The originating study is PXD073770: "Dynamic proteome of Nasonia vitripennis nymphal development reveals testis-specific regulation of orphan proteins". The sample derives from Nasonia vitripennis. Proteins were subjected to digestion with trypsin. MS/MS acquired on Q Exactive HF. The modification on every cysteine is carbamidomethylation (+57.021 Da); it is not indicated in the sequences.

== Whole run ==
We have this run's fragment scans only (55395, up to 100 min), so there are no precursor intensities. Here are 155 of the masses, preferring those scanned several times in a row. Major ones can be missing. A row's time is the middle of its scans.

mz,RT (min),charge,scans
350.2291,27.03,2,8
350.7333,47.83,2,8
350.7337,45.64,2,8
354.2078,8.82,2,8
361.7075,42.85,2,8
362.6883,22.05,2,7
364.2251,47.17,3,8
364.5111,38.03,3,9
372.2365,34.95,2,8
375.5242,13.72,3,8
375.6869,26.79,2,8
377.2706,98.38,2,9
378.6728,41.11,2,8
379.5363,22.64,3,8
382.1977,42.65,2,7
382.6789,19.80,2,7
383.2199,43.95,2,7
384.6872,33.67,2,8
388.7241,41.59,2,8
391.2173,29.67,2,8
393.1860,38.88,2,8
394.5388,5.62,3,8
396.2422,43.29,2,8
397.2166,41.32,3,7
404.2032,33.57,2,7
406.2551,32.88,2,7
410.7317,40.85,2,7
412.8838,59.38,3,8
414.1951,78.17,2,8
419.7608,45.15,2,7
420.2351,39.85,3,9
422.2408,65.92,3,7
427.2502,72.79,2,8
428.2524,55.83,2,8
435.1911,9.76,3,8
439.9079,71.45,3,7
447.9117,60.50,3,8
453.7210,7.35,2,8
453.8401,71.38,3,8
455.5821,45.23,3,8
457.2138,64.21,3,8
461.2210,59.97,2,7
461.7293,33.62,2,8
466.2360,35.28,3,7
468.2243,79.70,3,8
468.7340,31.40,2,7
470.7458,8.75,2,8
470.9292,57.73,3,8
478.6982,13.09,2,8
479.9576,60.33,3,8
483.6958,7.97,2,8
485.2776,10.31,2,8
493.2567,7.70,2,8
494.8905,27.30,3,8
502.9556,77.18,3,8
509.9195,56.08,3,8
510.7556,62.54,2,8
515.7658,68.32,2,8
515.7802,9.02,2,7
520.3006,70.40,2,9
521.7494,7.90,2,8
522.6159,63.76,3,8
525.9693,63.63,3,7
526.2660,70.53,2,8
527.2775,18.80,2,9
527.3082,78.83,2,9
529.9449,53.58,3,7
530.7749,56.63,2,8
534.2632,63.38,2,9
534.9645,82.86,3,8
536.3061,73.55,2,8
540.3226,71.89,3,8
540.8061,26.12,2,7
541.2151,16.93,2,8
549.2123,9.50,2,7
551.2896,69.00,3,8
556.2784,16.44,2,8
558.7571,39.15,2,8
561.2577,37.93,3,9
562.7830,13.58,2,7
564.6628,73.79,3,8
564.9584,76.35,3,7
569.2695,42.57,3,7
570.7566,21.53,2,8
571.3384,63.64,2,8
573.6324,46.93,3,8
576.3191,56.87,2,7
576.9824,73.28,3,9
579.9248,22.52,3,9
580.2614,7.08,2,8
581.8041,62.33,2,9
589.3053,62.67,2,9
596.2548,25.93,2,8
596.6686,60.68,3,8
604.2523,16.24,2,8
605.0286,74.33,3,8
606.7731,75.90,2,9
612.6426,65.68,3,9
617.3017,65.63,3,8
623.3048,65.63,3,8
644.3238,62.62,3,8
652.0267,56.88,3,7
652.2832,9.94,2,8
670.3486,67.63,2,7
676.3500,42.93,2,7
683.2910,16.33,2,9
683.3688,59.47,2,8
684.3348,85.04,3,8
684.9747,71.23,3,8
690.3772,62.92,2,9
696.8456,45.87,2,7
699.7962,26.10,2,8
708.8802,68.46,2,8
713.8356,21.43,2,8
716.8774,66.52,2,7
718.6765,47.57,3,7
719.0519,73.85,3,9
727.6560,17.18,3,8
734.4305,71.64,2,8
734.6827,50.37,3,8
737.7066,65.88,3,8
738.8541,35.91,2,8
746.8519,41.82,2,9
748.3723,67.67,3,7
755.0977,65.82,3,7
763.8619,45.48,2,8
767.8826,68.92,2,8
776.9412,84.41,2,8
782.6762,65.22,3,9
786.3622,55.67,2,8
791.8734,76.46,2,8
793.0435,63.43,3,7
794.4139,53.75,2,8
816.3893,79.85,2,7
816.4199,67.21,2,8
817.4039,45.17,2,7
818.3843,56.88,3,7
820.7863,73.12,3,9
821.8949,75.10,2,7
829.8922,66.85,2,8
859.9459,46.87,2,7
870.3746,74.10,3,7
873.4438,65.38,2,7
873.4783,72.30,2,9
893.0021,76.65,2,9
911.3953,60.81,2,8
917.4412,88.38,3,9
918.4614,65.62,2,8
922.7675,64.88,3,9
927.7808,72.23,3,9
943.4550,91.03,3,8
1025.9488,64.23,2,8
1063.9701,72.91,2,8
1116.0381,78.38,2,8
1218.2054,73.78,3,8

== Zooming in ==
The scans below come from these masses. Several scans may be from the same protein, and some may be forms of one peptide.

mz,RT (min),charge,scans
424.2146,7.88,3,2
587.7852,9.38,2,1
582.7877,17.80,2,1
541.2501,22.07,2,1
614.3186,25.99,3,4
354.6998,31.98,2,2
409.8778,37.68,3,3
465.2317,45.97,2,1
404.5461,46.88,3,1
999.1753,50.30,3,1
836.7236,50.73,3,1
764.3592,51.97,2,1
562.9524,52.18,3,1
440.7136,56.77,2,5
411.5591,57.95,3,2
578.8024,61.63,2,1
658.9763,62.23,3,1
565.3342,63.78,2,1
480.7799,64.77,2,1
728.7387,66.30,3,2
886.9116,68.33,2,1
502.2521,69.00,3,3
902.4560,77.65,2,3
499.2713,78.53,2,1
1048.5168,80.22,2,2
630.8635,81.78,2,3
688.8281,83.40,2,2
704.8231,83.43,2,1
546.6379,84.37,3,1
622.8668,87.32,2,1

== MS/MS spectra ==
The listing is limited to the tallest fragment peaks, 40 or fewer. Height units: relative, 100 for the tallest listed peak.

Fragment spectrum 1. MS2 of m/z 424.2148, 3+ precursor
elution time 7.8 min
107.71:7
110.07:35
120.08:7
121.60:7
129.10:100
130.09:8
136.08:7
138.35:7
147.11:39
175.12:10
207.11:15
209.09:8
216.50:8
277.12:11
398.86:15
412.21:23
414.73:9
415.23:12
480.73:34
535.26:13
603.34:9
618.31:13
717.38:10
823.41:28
Marked peaks: nothing assigned
Rank 1: none found

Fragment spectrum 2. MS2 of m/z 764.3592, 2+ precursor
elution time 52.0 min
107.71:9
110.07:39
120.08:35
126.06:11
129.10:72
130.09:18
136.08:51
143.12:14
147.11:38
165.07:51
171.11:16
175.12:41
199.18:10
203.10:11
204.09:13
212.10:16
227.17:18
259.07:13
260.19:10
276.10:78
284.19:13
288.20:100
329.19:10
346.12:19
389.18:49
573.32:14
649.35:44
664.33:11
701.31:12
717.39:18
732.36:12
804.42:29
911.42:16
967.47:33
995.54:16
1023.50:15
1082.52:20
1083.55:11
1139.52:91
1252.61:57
Marked peaks: {"y2": 288.20, "y11": 1139.52, "b2": 276.10, "y12": 1252.61, "imm. Y": 136.08, "b3": 389.18, "y1": 175.12, "y9": 967.47, "y8": 804.42, "y10": 1082.52, "y7": 717.39, "int. IG": 171.11, "b2-CH4SO": 212.10, "int. IG-CO": 143.12, "b2-NH3": 259.07, "p-CH4SO++": 732.36}
Rank 1: M[Oxidation]QIGDYSGAVSDIR - 99%
Source protein: J domain-containing protein (A0A7M7Q1C1)

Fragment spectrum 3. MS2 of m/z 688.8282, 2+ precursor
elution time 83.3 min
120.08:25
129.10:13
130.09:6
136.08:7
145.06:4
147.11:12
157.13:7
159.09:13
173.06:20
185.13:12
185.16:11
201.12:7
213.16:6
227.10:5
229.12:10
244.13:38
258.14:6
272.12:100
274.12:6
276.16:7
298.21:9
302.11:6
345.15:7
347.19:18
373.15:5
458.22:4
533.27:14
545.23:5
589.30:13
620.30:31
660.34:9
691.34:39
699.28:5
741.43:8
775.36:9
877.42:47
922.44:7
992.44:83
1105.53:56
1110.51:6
Marked peaks: {"b3": 272.12, "y8": 992.44, "y9": 1105.53, "y7": 877.42, "y6": 691.34, "a3": 244.13, "y5": 620.30, "b2": 173.06, "y3": 347.19, "y4": 533.27, "y1-H2O": 129.10, "imm. W": 159.09, "y1": 147.11, "int. VI-CO": 185.16, "int. ID": 229.12, "int. ID-CO": 201.12, "int. WAS": 345.15, "y2": 276.16, "int. VI": 213.16, "int. SW": 274.12, "y2-H2O": 258.14, "y1-NH3": 130.09, "int. DW": 302.11, "int. DWA": 373.15, "a2": 145.06}
Rank 1: DGVIDWASWAEK - 99%
Source protein: Nucleoside diphosphate kinase (A0A7M7GFR3)
Apparently also in the isolation window: LALVTGGEIVSTFDAPDMVK/3 at m/z 688.36, with b2 185.13, b3 298.21, y5 589.30, y6 660.34, y7 775.36, y10 1110.51

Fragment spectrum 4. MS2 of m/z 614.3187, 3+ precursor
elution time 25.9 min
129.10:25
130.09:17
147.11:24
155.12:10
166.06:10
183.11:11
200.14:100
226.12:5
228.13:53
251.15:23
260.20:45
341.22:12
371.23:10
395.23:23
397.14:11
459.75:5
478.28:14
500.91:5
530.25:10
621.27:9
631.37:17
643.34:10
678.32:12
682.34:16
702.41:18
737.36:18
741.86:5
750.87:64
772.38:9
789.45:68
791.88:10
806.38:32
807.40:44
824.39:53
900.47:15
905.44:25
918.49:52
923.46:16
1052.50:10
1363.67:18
Marked peaks: {"a2": 200.14, "y7": 789.45, "y14++": 750.87, "b2": 228.13, "b8": 824.39, "y8": 918.49, "y2": 260.20, "y15++": 807.40, "b8-H2O": 806.38, "y1-H2O": 129.10, "b9-H2O": 905.44, "y1": 147.11, "int. IH": 251.15, "y7++": 395.23, "y13": 1363.67, "y6": 702.41, "b7": 737.36, "y5": 631.37, "y1-NH3": 130.09, "b9": 923.46, "y13++": 682.34, "y8-H2O": 900.47, "b4": 478.28, "b3": 341.22, "int. HGSD": 397.14, "b10": 1052.50, "y3-H2O": 371.23, "y14-H2O++": 741.86, "y14+++": 500.91, "y8++": 459.75}
Rank 1: NIIHGSDSVESANKEIK - 99%
Source protein: Nucleoside diphosphate kinase (A0A7M7GFR3)

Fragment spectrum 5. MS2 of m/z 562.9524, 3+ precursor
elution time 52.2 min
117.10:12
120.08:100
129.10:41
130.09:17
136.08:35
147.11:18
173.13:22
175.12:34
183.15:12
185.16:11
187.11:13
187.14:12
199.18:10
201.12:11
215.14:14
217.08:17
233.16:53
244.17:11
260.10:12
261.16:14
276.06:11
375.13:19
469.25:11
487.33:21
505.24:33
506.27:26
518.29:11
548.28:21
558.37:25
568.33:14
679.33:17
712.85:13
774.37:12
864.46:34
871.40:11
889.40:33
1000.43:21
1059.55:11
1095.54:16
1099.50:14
Marked peaks: {"y1-H2O": 129.10, "imm. Y": 136.08, "y1": 147.11, "y1-NH3": 130.09, "y6": 568.33, "y2-NH3": 187.11, "y10": 1059.55, "y5": 469.25}
Rank 1: NSESPISQYLVGHAGK - 90%
Source protein: Cytochrome b5 domain-containing protein 1 (A0A7M7QB49)

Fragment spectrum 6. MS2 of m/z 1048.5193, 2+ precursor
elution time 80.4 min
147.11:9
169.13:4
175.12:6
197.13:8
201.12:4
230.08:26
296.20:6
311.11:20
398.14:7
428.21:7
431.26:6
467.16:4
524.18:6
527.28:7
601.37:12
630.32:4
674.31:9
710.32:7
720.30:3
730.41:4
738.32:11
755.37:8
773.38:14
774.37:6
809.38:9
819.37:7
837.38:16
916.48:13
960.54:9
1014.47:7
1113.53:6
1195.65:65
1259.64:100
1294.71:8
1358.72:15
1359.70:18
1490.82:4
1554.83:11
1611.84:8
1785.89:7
Marked peaks: {"y11": 1259.64, "y11-CH4SO": 1195.65, "b2": 311.11, "b8": 837.38, "y12": 1358.72, "b8-CH4SO": 773.38, "y8": 916.48, "y6": 601.37, "b7": 738.32, "y14": 1554.83, "b7-CH4SO": 674.31, "y1": 147.11, "a8": 809.38, "y12-CH4SO": 1294.71, "y15": 1611.84, "int. PV": 197.13, "y17": 1785.89, "b8-H2O": 819.37, "b3": 398.14, "a7": 710.32, "y4": 431.26, "b5-H2O": 524.18, "int. PVV": 296.20, "y7": 730.41, "y11++": 630.32, "b4-H2O": 467.16, "int. PV-CO": 169.13, "b7-H2O": 720.30}
Rank 1: YM[Oxidation]SSGPVVPM[Oxidation]VWEGLNAVK - 90%
Source protein: Nucleoside diphosphate kinase (A0A7M7GFR3)

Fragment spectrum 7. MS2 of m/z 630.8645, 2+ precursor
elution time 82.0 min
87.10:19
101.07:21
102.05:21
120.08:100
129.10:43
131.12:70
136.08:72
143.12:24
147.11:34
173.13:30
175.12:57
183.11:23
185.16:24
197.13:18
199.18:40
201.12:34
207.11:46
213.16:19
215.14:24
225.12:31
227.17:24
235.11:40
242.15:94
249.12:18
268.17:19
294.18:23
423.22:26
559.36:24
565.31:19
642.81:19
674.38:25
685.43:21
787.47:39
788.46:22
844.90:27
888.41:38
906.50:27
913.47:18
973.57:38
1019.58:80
Marked peaks: {"imm. F": 120.08, "b2": 242.15, "y8": 1019.58, "y1-H2O": 129.10, "y1": 147.11, "b2-NH3": 225.12, "y7": 906.50, "y3": 423.22, "y2": 294.18, "imm. Q": 101.07, "imm. E": 102.05, "y9-H2O++": 565.31}
Rank 1: LQLEQLIEFK - 99%
Source protein: Dynactin subunit 1 (A0A7M7QIN3)

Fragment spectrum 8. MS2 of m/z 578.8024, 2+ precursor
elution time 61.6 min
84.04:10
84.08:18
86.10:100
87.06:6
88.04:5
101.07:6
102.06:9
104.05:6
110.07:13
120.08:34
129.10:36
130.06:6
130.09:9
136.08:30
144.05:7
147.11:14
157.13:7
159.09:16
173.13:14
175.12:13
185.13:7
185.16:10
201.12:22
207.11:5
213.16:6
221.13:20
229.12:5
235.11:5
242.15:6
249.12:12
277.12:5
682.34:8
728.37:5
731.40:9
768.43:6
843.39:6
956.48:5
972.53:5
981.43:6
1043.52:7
Marked peaks: {"imm. L/I": 86.10, "imm. Y": 136.08, "b2": 201.12, "a2": 173.13, "y1": 175.12, "y8": 1043.52, "y6": 843.39, "imm. N": 87.06, "imm. D": 88.04, "y7": 956.48, "y5": 728.37}
Rank 1: ISIDYNLYR - 99%
Source protein: Death domain-containing protein (A0A7M7HAC6)

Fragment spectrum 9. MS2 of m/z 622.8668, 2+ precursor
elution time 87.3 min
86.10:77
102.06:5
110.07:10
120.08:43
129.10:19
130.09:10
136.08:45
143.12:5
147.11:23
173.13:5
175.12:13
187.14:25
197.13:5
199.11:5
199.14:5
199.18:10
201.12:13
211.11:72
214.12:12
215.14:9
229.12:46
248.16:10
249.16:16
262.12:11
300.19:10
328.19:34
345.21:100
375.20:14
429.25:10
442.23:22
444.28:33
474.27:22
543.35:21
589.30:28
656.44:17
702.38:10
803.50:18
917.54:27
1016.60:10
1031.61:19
Marked peaks: {"y3": 345.21, "imm. L/I": 86.10, "b2-H2O": 211.11, "b2": 229.12, "imm. F": 120.08, "b3": 328.19, "y4": 444.28, "b5": 589.30, "y8": 917.54, "y1": 147.11, "b4": 442.23, "int. VNFI": 474.27, "y5": 543.35, "y1-H2O": 129.10, "y7": 803.50, "y6": 656.44, "int. NFI": 375.20, "a2": 201.12, "int. VN": 214.12, "int. NF": 262.12, "y2": 248.16, "b6": 702.38, "a3": 300.19, "y1-NH3": 130.09, "y9": 1016.60, "int. VV": 199.14, "a1": 102.06, "int. VP": 197.13, "int. PT": 199.11}
Rank 1: [Acetyl]-SVVNFIVVPTK - 99%
Source protein: sphinganine-1-phosphate aldolase (100124107, A0A7M7R414)

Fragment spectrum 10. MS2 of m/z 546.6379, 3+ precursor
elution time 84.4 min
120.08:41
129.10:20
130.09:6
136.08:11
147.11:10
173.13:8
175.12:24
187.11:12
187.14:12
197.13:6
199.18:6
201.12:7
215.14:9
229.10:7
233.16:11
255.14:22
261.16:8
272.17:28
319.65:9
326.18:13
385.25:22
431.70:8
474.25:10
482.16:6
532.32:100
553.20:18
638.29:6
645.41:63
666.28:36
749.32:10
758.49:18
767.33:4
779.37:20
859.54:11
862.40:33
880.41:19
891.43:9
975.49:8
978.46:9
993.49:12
Marked peaks: {"y4": 532.32, "y5": 645.41, "imm. F": 120.08, "b7": 666.28, "b9-H2O": 862.40, "y2": 272.17, "y1": 175.12, "y2-NH3": 255.14, "y3": 385.25, "b8": 779.37, "b9": 880.41, "b6": 553.20, "y6": 758.49, "b10": 993.49, "int. LT-CO": 187.14, "y7": 859.54, "int. LF-CO": 233.16, "int. LT": 215.14, "b9-H2O++": 431.70, "int. LF": 261.16, "b10-H2O": 975.49, "a7": 638.29, "int. LT-H2O": 197.13, "b5": 482.16}
Rank 1: GGDHDAILTLLFIPR - 99%
Source protein: Dynactin subunit 1 (A0A7M7QIN3)

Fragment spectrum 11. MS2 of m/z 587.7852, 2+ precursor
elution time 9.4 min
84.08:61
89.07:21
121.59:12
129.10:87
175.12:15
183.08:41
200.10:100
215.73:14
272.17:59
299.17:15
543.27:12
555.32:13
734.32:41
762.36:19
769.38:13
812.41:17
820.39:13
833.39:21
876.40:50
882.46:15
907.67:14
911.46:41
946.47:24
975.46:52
Marked peaks: {"b2": 200.10, "y2": 272.17, "y8": 975.46, "y7": 876.40, "y8-CH4SO": 911.46, "b2-NH3": 183.08, "y6": 762.36, "y7-CH4SO": 812.41, "b3": 299.17, "y1": 175.12, "y9-H2O++": 543.27}
Rank 1: AQVNNM[Oxidation]TQPR - 99%
Source protein: Secretory carrier-associated membrane protein (A0A7M7QBN5)

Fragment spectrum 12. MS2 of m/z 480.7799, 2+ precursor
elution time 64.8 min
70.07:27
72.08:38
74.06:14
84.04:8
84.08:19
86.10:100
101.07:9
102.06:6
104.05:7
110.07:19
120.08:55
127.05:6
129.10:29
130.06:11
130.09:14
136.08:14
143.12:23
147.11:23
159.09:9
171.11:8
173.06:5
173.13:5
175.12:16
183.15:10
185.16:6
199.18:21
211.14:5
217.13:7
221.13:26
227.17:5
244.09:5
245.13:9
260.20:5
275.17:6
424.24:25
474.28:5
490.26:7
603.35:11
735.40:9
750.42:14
Marked peaks: {"imm. L/I": 86.10, "imm. F": 120.08, "imm. V": 72.08, "imm. P": 70.07, "y7++": 424.24, "y1": 175.12, "imm. T": 74.06, "y6": 750.42, "y5": 603.35, "a2": 183.15, "int. PF": 245.13, "int. PF-CO": 217.13, "y4": 490.26, "b2": 211.14}
Rank 1: LPFIDTVR - 99%
Source protein: ATP-dependent DNA helicase 2 subunit 1 (100122533, A0A7M7G799)

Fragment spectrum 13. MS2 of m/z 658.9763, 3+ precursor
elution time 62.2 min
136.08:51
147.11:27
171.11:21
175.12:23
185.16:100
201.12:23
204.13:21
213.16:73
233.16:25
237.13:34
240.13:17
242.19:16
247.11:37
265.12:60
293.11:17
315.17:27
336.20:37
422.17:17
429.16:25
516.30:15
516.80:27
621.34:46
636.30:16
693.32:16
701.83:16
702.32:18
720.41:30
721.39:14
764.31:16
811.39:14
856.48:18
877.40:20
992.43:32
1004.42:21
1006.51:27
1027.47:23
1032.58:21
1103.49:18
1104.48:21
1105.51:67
Marked peaks: nothing assigned
Rank 1: no confident match

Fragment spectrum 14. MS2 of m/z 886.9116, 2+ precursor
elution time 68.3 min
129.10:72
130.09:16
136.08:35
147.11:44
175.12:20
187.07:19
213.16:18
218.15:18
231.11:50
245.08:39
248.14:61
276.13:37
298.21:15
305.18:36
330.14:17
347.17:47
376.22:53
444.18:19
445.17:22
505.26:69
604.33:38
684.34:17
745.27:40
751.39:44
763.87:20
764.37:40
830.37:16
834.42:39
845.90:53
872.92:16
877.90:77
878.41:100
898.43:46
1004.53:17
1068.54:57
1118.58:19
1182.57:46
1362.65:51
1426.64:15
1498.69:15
Marked peaks: {"p-H2O++ isotope": 878.41, "p-H2O++": 877.90, "y1-H2O": 129.10, "y5": 505.26, "a2": 248.14, "y10": 1068.54, "y4": 376.22, "y13-CH4SO": 1362.65, "b3": 347.17, "y8": 898.43, "y11": 1182.57, "y7": 751.39, "y1": 147.11, "b7-NH3": 745.27, "int. DE": 245.08, "y6": 604.33, "b2": 276.13, "y3": 305.18, "b4-NH3": 445.17, "b4-H2O": 444.18, "y11-CH4SO": 1118.58, "int. AD": 187.07, "y2": 218.15, "b3-NH3": 330.14, "y10-CH4SO": 1004.53, "y1-NH3": 130.09, "y13": 1426.64}
Rank 1: QFADENGLM[Oxidation]FVEASAK - 99%
Source protein: Ras-related protein Rab-14 (A0A7M7TBW2)

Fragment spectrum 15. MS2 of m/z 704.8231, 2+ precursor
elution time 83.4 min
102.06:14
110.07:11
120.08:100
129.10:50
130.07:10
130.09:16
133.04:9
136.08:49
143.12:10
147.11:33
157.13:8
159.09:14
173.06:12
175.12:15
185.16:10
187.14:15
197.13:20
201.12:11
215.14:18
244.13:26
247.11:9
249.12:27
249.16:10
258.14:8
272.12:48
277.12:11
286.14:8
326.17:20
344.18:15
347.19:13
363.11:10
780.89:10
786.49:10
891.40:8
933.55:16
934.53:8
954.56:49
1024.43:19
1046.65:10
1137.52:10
Marked peaks: {"y1-H2O": 129.10, "b3": 272.12, "y1": 147.11, "a3": 244.13, "y8": 1024.43, "y1-NH3": 130.09, "imm. W": 159.09, "imm. E": 102.06, "y3": 347.19, "b2": 173.06, "y9": 1137.52, "y2-H2O": 258.14, "y7-H2O": 891.40}
Rank 1: DGVIDW[Dioxidation]ASWAEK - 20%; alternatively DGVIDWASW[Dioxidation]AEK - 20%
Positional isomers that this scan does not fully resolve.
Source protein: Nucleoside diphosphate kinase (A0A7M7GFR3), if the peptide is right

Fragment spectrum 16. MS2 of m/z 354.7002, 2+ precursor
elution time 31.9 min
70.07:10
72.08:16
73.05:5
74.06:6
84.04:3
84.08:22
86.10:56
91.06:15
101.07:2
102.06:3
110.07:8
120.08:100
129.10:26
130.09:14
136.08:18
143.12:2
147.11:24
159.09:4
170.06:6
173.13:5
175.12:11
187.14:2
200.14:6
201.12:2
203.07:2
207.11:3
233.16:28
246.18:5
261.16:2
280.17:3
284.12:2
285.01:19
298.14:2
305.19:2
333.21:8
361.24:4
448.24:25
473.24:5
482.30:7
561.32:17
Marked peaks: nothing assigned
Rank 1: no peptide assigned

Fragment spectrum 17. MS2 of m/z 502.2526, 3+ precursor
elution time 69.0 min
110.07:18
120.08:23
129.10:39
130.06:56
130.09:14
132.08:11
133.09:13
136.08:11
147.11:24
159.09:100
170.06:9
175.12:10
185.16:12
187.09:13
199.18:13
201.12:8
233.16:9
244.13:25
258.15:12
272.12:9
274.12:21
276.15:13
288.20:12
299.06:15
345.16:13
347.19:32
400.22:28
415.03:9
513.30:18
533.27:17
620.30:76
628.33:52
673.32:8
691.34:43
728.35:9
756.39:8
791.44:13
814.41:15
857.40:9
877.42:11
Relative to scan 3, the neutral mass is about 128.09 Da heavier. Shared peaks include that scan's y1, y2, y3, y4, y5, y6 and y7. Moved by the same mass: scan 3's b3 to 400.22 (b4 here).
Marked peaks: {"imm. W": 159.09, "y5": 620.30, "b6": 628.33, "y6": 691.34, "y1-H2O": 129.10, "y3": 347.19, "b4": 400.22, "b2": 244.13, "y1": 147.11, "int. SW": 274.12, "b5": 513.30, "y4": 533.27, "b7": 814.41, "y1-NH3": 130.09, "y2": 276.15, "int. WAS": 345.16, "y2-H2O": 258.15, "y7": 877.42, "int. DGV": 272.12, "y6-H2O": 673.32}
Rank 1: KDGVIDWASWAEK - 99%
Source protein: Nucleoside diphosphate kinase (A0A7M7GFR3)

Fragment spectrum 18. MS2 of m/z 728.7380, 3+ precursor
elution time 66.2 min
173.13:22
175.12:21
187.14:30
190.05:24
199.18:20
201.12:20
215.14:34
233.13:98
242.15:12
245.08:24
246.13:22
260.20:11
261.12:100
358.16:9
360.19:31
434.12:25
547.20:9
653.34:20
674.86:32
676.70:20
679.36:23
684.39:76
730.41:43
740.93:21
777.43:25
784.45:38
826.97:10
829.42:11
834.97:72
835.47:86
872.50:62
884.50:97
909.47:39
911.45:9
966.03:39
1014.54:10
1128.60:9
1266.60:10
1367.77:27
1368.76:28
Marked peaks: {"y16++": 884.50, "y15++ isotope": 835.47, "y12++": 684.39, "y15++": 834.97, "y17++": 966.03, "y14++": 784.45, "int. VPY": 360.19, "y3++": 187.14, "y12 isotope": 1368.76, "y12": 1367.77, "y13++": 740.93, "y2": 260.20, "y18++": 1014.54}
Rank 1: GVPYVTSLPAQGIDREQIIK - 90%
Source protein: sphinganine-1-phosphate aldolase (100124107, A0A7M7R414)

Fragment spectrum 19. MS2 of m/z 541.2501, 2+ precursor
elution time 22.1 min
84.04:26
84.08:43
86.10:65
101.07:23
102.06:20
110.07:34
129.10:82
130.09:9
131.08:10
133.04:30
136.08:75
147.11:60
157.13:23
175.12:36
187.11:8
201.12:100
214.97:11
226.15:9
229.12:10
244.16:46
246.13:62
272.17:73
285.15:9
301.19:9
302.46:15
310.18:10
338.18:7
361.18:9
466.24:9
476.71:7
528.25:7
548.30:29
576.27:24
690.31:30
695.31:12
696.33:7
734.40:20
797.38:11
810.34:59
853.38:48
Marked peaks: {"a2": 201.12, "imm. Y": 136.08, "imm. L/I": 86.10, "y7": 853.38, "y1": 175.12, "y6": 690.31, "imm. E-H2O": 84.04, "y5": 576.27, "imm. Q": 101.07, "imm. E": 102.06, "b2": 229.12, "y3": 361.18}
Rank 1: DIYNSQGER - 99%
Source protein: Alpha-carbonic anhydrase domain-containing protein (A0A7M7H7M6)

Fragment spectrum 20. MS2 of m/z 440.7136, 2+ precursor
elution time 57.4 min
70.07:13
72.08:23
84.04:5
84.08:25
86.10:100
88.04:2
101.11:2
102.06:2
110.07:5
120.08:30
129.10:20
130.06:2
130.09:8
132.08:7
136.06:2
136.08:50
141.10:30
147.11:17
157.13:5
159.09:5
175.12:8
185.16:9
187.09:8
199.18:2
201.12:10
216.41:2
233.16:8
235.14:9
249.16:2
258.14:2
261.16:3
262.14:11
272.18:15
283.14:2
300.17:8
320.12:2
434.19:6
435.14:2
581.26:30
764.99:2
Marked peaks: {"imm. L/I": 86.10, "imm. F": 120.08, "y5": 581.26, "imm. K-NH3": 84.08, "y1-H2O": 129.10, "y1": 147.11, "a2": 272.18, "y2": 262.14, "y1-NH3": 130.09, "b2": 300.17, "y4": 434.19, "imm. W": 159.09, "imm. D": 88.04, "imm. K": 101.11, "int. FGD": 320.12}
Rank 1: LWFGDDK - 95%
Source protein: Nucleoside diphosphate kinase (A0A7M7GFR3)

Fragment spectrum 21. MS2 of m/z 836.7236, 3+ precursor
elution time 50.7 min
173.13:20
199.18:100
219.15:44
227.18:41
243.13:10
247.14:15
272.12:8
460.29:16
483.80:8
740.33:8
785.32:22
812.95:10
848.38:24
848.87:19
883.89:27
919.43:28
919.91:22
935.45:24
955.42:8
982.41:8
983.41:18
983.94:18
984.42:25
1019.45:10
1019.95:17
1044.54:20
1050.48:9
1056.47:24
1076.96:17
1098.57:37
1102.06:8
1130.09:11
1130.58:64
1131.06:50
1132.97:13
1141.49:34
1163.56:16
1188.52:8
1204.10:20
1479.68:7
Marked peaks: {"a2": 199.18, "b2": 227.18, "y21++": 1141.49, "y17++": 919.43, "y16++": 883.89, "y15++": 848.38, "y8": 935.45, "y18++": 983.94, "y19++ isotope": 1019.95, "y20++": 1076.96, "y10": 1163.56, "y4": 460.29, "y21-NH3++": 1132.97, "int. IE": 243.13, "y19++": 1019.45, "y9": 1050.48, "int. AEA": 272.12, "y13++": 740.33, "y13": 1479.68}
Rank 1: LIEDAEAASESNDLDSCIDKANK - 90%
Source protein: J domain-containing protein (A0A7M7Q1C1)

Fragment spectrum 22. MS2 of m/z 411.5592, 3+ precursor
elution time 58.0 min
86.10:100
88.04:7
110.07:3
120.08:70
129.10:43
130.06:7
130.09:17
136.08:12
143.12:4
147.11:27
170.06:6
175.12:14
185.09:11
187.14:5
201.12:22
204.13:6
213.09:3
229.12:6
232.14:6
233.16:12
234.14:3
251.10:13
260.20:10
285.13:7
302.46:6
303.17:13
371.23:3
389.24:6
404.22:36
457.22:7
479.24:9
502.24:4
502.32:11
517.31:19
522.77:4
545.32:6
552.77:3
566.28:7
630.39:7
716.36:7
Marked peaks: {"imm. L/I": 86.10, "imm. F": 120.08, "y4": 404.22, "y5": 517.31, "y1": 175.12, "y3": 303.17, "a2": 185.09, "y6": 630.39, "a1": 88.04, "b6": 716.36, "y2": 232.14, "y7-NH3++": 371.23, "b2": 213.09}
Rank 1: DPFDKIITAGR - 99%
Source protein: Putative odorant binding protein 51 (OBP51, G8B1Q6)

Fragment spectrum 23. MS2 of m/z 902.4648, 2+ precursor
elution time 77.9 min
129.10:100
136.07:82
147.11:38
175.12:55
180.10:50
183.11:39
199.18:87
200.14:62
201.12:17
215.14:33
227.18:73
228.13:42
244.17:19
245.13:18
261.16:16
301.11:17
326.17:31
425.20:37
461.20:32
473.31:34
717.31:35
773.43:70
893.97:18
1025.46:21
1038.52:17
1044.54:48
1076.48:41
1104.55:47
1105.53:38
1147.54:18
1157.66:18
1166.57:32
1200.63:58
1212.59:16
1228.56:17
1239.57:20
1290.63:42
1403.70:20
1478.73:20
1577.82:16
Marked peaks: nothing assigned
Rank 1: no reliable match

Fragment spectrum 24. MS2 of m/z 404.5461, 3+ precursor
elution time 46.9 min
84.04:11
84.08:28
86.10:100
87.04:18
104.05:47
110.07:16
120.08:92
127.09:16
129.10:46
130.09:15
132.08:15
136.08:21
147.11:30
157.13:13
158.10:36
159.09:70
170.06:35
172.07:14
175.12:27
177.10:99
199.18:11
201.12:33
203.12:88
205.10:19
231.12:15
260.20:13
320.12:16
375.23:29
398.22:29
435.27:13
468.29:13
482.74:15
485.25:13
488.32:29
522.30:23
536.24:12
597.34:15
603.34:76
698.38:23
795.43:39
Marked peaks: {"imm. L/I": 86.10, "a2": 203.12, "imm. W": 159.09, "imm. M": 104.05, "y1-H2O": 129.10, "y7": 795.43, "y1": 147.11, "y7++": 398.22, "imm. K-NH3": 84.08, "y6": 698.38, "imm. H": 110.07, "y8-NH3++": 482.74, "y1-NH3": 130.09, "y5": 597.34, "b2": 231.12, "y4": 468.29, "y2": 260.20, "int. PTEAH": 536.24, "imm. E-H2O": 84.04}
Rank 1: MVWPTEAHLK - 99%
Source protein: Nucleoside diphosphate kinase (A0A7M7GFR3)

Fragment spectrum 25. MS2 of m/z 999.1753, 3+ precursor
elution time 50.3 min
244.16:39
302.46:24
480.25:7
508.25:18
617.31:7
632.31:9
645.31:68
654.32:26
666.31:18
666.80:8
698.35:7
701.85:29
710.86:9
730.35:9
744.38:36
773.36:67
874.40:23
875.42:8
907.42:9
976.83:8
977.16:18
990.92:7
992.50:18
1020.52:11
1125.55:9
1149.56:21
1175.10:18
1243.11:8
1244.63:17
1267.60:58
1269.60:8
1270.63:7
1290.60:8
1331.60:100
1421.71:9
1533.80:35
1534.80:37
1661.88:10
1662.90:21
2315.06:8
Marked peaks: nothing assigned
Rank 1: no peptide assigned
Several fragments fit a peptide of similar m/z: ALADHHVYLEGTLLKPNM[Oxidation]VTPGQSCPK/3 at m/z 998.17, with y2 244.16, b5 508.25, b6 645.31, b7 744.38, y7 773.36, y8 874.40, b10 1149.56, y12 1331.60, b14 1533.80

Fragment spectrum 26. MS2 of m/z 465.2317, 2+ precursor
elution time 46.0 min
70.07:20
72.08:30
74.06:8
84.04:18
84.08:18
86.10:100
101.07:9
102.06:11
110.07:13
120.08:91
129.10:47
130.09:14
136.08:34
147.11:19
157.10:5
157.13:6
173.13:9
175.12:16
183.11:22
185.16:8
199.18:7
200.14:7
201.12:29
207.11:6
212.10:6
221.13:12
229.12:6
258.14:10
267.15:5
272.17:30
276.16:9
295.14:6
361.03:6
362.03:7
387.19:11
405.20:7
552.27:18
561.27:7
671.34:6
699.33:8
Marked peaks: nothing assigned
Rank 1: no confident match

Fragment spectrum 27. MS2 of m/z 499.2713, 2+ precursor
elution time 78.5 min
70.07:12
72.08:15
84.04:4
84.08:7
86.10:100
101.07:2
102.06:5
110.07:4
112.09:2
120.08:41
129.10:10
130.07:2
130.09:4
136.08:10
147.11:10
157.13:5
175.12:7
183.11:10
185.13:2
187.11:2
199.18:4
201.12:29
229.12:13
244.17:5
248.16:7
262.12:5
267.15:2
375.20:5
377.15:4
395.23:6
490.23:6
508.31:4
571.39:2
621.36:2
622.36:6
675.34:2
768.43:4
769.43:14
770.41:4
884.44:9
Marked peaks: {"imm. L/I": 86.10, "imm. F": 120.08, "a2": 201.12, "y6": 769.43, "b2": 229.12, "y1": 147.11, "y1-H2O": 129.10, "y7": 884.44, "imm. K-NH3": 84.08, "y2": 248.16, "y3": 395.23, "b4": 490.23, "y5": 622.36, "int. FN": 262.12, "int. FNL": 375.20, "int. DFN": 377.15, "y4": 508.31, "y1-NH3": 130.09}
Rank 1: LDFNLFTK - 99%
Source protein: gamma-glutamylcyclotransferase (A0A7M7J0Q7)

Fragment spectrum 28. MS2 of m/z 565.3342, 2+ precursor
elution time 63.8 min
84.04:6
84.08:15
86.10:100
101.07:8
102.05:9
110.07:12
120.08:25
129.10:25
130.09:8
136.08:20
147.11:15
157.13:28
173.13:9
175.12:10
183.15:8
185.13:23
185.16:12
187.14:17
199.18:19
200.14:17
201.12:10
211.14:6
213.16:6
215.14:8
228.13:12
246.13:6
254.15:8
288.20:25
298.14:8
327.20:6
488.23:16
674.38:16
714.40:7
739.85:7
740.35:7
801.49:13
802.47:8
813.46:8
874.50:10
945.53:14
Marked peaks: {"imm. L/I": 86.10, "a2": 157.13, "y2": 288.20, "b2": 185.13, "y6": 674.38, "y9": 945.53, "y8": 874.50, "y1": 175.12}
Rank 1: ALASLTVADLR - 99%
Source protein: ATP-dependent DNA helicase 2 subunit 1 (100122533, A0A7M7G799)

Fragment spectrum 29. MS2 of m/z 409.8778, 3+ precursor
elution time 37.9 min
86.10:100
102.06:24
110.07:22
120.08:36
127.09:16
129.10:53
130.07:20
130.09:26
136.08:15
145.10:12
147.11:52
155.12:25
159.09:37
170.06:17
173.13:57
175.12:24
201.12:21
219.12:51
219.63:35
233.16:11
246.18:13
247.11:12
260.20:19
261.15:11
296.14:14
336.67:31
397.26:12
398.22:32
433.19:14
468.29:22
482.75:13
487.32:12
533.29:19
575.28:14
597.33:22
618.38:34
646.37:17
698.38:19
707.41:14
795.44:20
Relative to scan 24, this peptide measures about 16.00 Da heavier. Shared peaks include scan 24's y1, y2, y4, y5, y6, y7 and y7++. Moved by the same mass: scan 24's b2 to 247.11.
Marked peaks: {"imm. L/I": 86.10, "y1-H2O": 129.10, "y1": 147.11, "a2": 219.12, "imm. W": 159.09, "y7++": 398.22, "y1-NH3": 130.09, "imm. E": 102.06, "y4": 468.29, "y5": 597.33, "imm. H": 110.07, "y7": 795.44, "y2": 260.20, "y6": 698.38, "b3": 433.19, "y8-NH3++": 482.75, "b2": 247.11, "y3": 397.26}
Rank 1: M[Oxidation]VWPTEAHLK - 99%
Source protein: Nucleoside diphosphate kinase (A0A7M7GFR3)

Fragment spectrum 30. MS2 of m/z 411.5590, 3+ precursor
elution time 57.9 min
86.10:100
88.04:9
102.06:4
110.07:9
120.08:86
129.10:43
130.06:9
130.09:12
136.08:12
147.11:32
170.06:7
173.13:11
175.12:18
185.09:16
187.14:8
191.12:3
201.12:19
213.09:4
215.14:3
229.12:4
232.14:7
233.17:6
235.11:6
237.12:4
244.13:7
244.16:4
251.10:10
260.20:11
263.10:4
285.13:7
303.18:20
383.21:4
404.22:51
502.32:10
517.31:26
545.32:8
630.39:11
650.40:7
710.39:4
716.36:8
Same precursor as scan 22 and at about the same time. Shared peaks include scan 22's b2, b6, y1, y2, y3, y4, y5 and y6.
Marked peaks: {"imm. L/I": 86.10, "imm. F": 120.08, "y4": 404.22, "y5": 517.31, "y3": 303.18, "y1": 175.12, "a2": 185.09, "y6": 630.39, "a1": 88.04, "int. IT-CO": 187.14, "b6": 716.36, "y2": 232.14, "int. DK": 244.13, "int. FD-CO": 235.11, "b2": 213.09, "int. FD": 263.10, "int. IT": 215.14}
Rank 1: DPFDKIITAGR - 99%
Source protein: Putative odorant binding protein 51 (OBP51, G8B1Q6)

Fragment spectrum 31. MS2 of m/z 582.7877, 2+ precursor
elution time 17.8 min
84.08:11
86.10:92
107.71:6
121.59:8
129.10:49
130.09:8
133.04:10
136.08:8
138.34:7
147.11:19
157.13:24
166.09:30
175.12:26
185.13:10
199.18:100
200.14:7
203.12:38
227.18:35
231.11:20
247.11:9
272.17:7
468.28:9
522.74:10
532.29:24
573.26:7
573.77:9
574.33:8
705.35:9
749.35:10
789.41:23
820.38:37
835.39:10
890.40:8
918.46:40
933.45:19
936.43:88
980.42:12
Marked peaks: {"imm. L/I": 86.10, "y8": 918.46, "y1": 175.12, "y7": 789.41, "p-H2O++": 573.77, "b2": 247.11, "y5": 574.33}
Rank 1: VM[Oxidation]ESQASLQR - 90%
Source protein: Dynactin subunit 1 (A0A7M7QIN3)

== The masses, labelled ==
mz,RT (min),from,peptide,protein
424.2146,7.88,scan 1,no label,-
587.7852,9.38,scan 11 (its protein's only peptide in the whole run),AQVNNM[Oxidation]TQPR,Secretory carrier-associated membrane protein (A0A7M7QBN5) (rests on one peptide)
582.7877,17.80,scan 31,VM[Oxidation]ESQASLQR,Dynactin subunit 1 (A0A7M7QIN3)
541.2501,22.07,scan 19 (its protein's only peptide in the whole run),DIYNSQGER,Alpha-carbonic anhydrase domain-containing protein (A0A7M7H7M6) (rests on one peptide)
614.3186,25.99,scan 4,NIIHGSDSVESANKEIK,Nucleoside diphosphate kinase (A0A7M7GFR3)
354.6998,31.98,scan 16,no label,-
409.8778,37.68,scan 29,M[Oxidation]VWPTEAHLK,Nucleoside diphosphate kinase (A0A7M7GFR3)
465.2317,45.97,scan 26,no label,-
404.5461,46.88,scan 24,MVWPTEAHLK,Nucleoside diphosphate kinase (A0A7M7GFR3)
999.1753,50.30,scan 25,no label,-
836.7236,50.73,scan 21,LIEDAEAASESNDLDSCIDKANK,J domain-containing protein (A0A7M7Q1C1)
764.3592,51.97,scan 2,M[Oxidation]QIGDYSGAVSDIR,J domain-containing protein (A0A7M7Q1C1)
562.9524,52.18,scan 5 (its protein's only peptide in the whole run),NSESPISQYLVGHAGK,Cytochrome b5 domain-containing protein 1 (A0A7M7QB49) (rests on one peptide)
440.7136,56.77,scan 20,LWFGDDK,Nucleoside diphosphate kinase (A0A7M7GFR3)
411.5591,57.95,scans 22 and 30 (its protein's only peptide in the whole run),DPFDKIITAGR,OBP51 (rests on one peptide)
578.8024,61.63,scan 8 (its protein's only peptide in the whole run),ISIDYNLYR,Death domain-containing protein (A0A7M7HAC6) (rests on one peptide)
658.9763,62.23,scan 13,no label,-
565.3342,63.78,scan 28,ALASLTVADLR,ATP-dependent DNA helicase 2 subunit 1 (A0A7M7G799)
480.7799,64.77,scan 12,LPFIDTVR,ATP-dependent DNA helicase 2 subunit 1 (A0A7M7G799)
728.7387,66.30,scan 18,GVPYVTSLPAQGIDREQIIK,sphinganine-1-phosphate aldolase (A0A7M7R414)
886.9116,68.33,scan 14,QFADENGLM[Oxidation]FVEASAK,Ras-related protein Rab-14 (A0A7M7TBW2)
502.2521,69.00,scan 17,KDGVIDWASWAEK,Nucleoside diphosphate kinase (A0A7M7GFR3)
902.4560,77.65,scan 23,no label,-
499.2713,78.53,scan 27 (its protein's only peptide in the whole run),LDFNLFTK,gamma-glutamylcyclotransferase (A0A7M7J0Q7) (rests on one peptide)
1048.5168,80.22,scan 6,YM[Oxidation]SSGPVVPM[Oxidation]VWEGLNAVK,Nucleoside diphosphate kinase (A0A7M7GFR3)
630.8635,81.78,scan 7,LQLEQLIEFK,Dynactin subunit 1 (A0A7M7QIN3)
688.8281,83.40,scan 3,DGVIDWASWAEK,Nucleoside diphosphate kinase (A0A7M7GFR3)
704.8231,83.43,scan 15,DGVIDW[Dioxidation]ASWAEK (only a guess),"Nucleoside diphosphate kinase (A0A7M7GFR3), if the peptide is right"
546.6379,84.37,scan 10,GGDHDAILTLLFIPR,Dynactin subunit 1 (A0A7M7QIN3)
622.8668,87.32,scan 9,[Acetyl]-SVVNFIVVPTK,sphinganine-1-phosphate aldolase (A0A7M7R414)

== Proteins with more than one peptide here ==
- Scans 2 and 21: 2 peptides of J domain-containing protein (A0A7M7Q1C1). These scans cover residues 184-197 and 256-278 of its 482 residues.
- Scans 3, 4, 6, 17, 20, 24 and 29: 6 peptides of Nucleoside diphosphate kinase (A0A7M7GFR3). These scans cover residues 121-130, 148-166, 196-219 and 222-234 of its 238 residues. Scan 15 may belong here too.
- Scans 7, 10 and 31: 3 peptides of Dynactin subunit 1 (A0A7M7QIN3). These scans cover residues 296-305, 308-317 and 653-667 of its 1329 residues.
- Scans 9 and 18: 2 peptides of sphinganine-1-phosphate aldolase (100124107, A0A7M7R414). These scans cover residues 2-12 and 95-114 of its 567 residues.
- Scans 12 and 28: 2 peptides of ATP-dependent DNA helicase 2 subunit 1 (100122533, A0A7M7G799). These scans cover residues 422-429 and 556-566 of its 593 residues.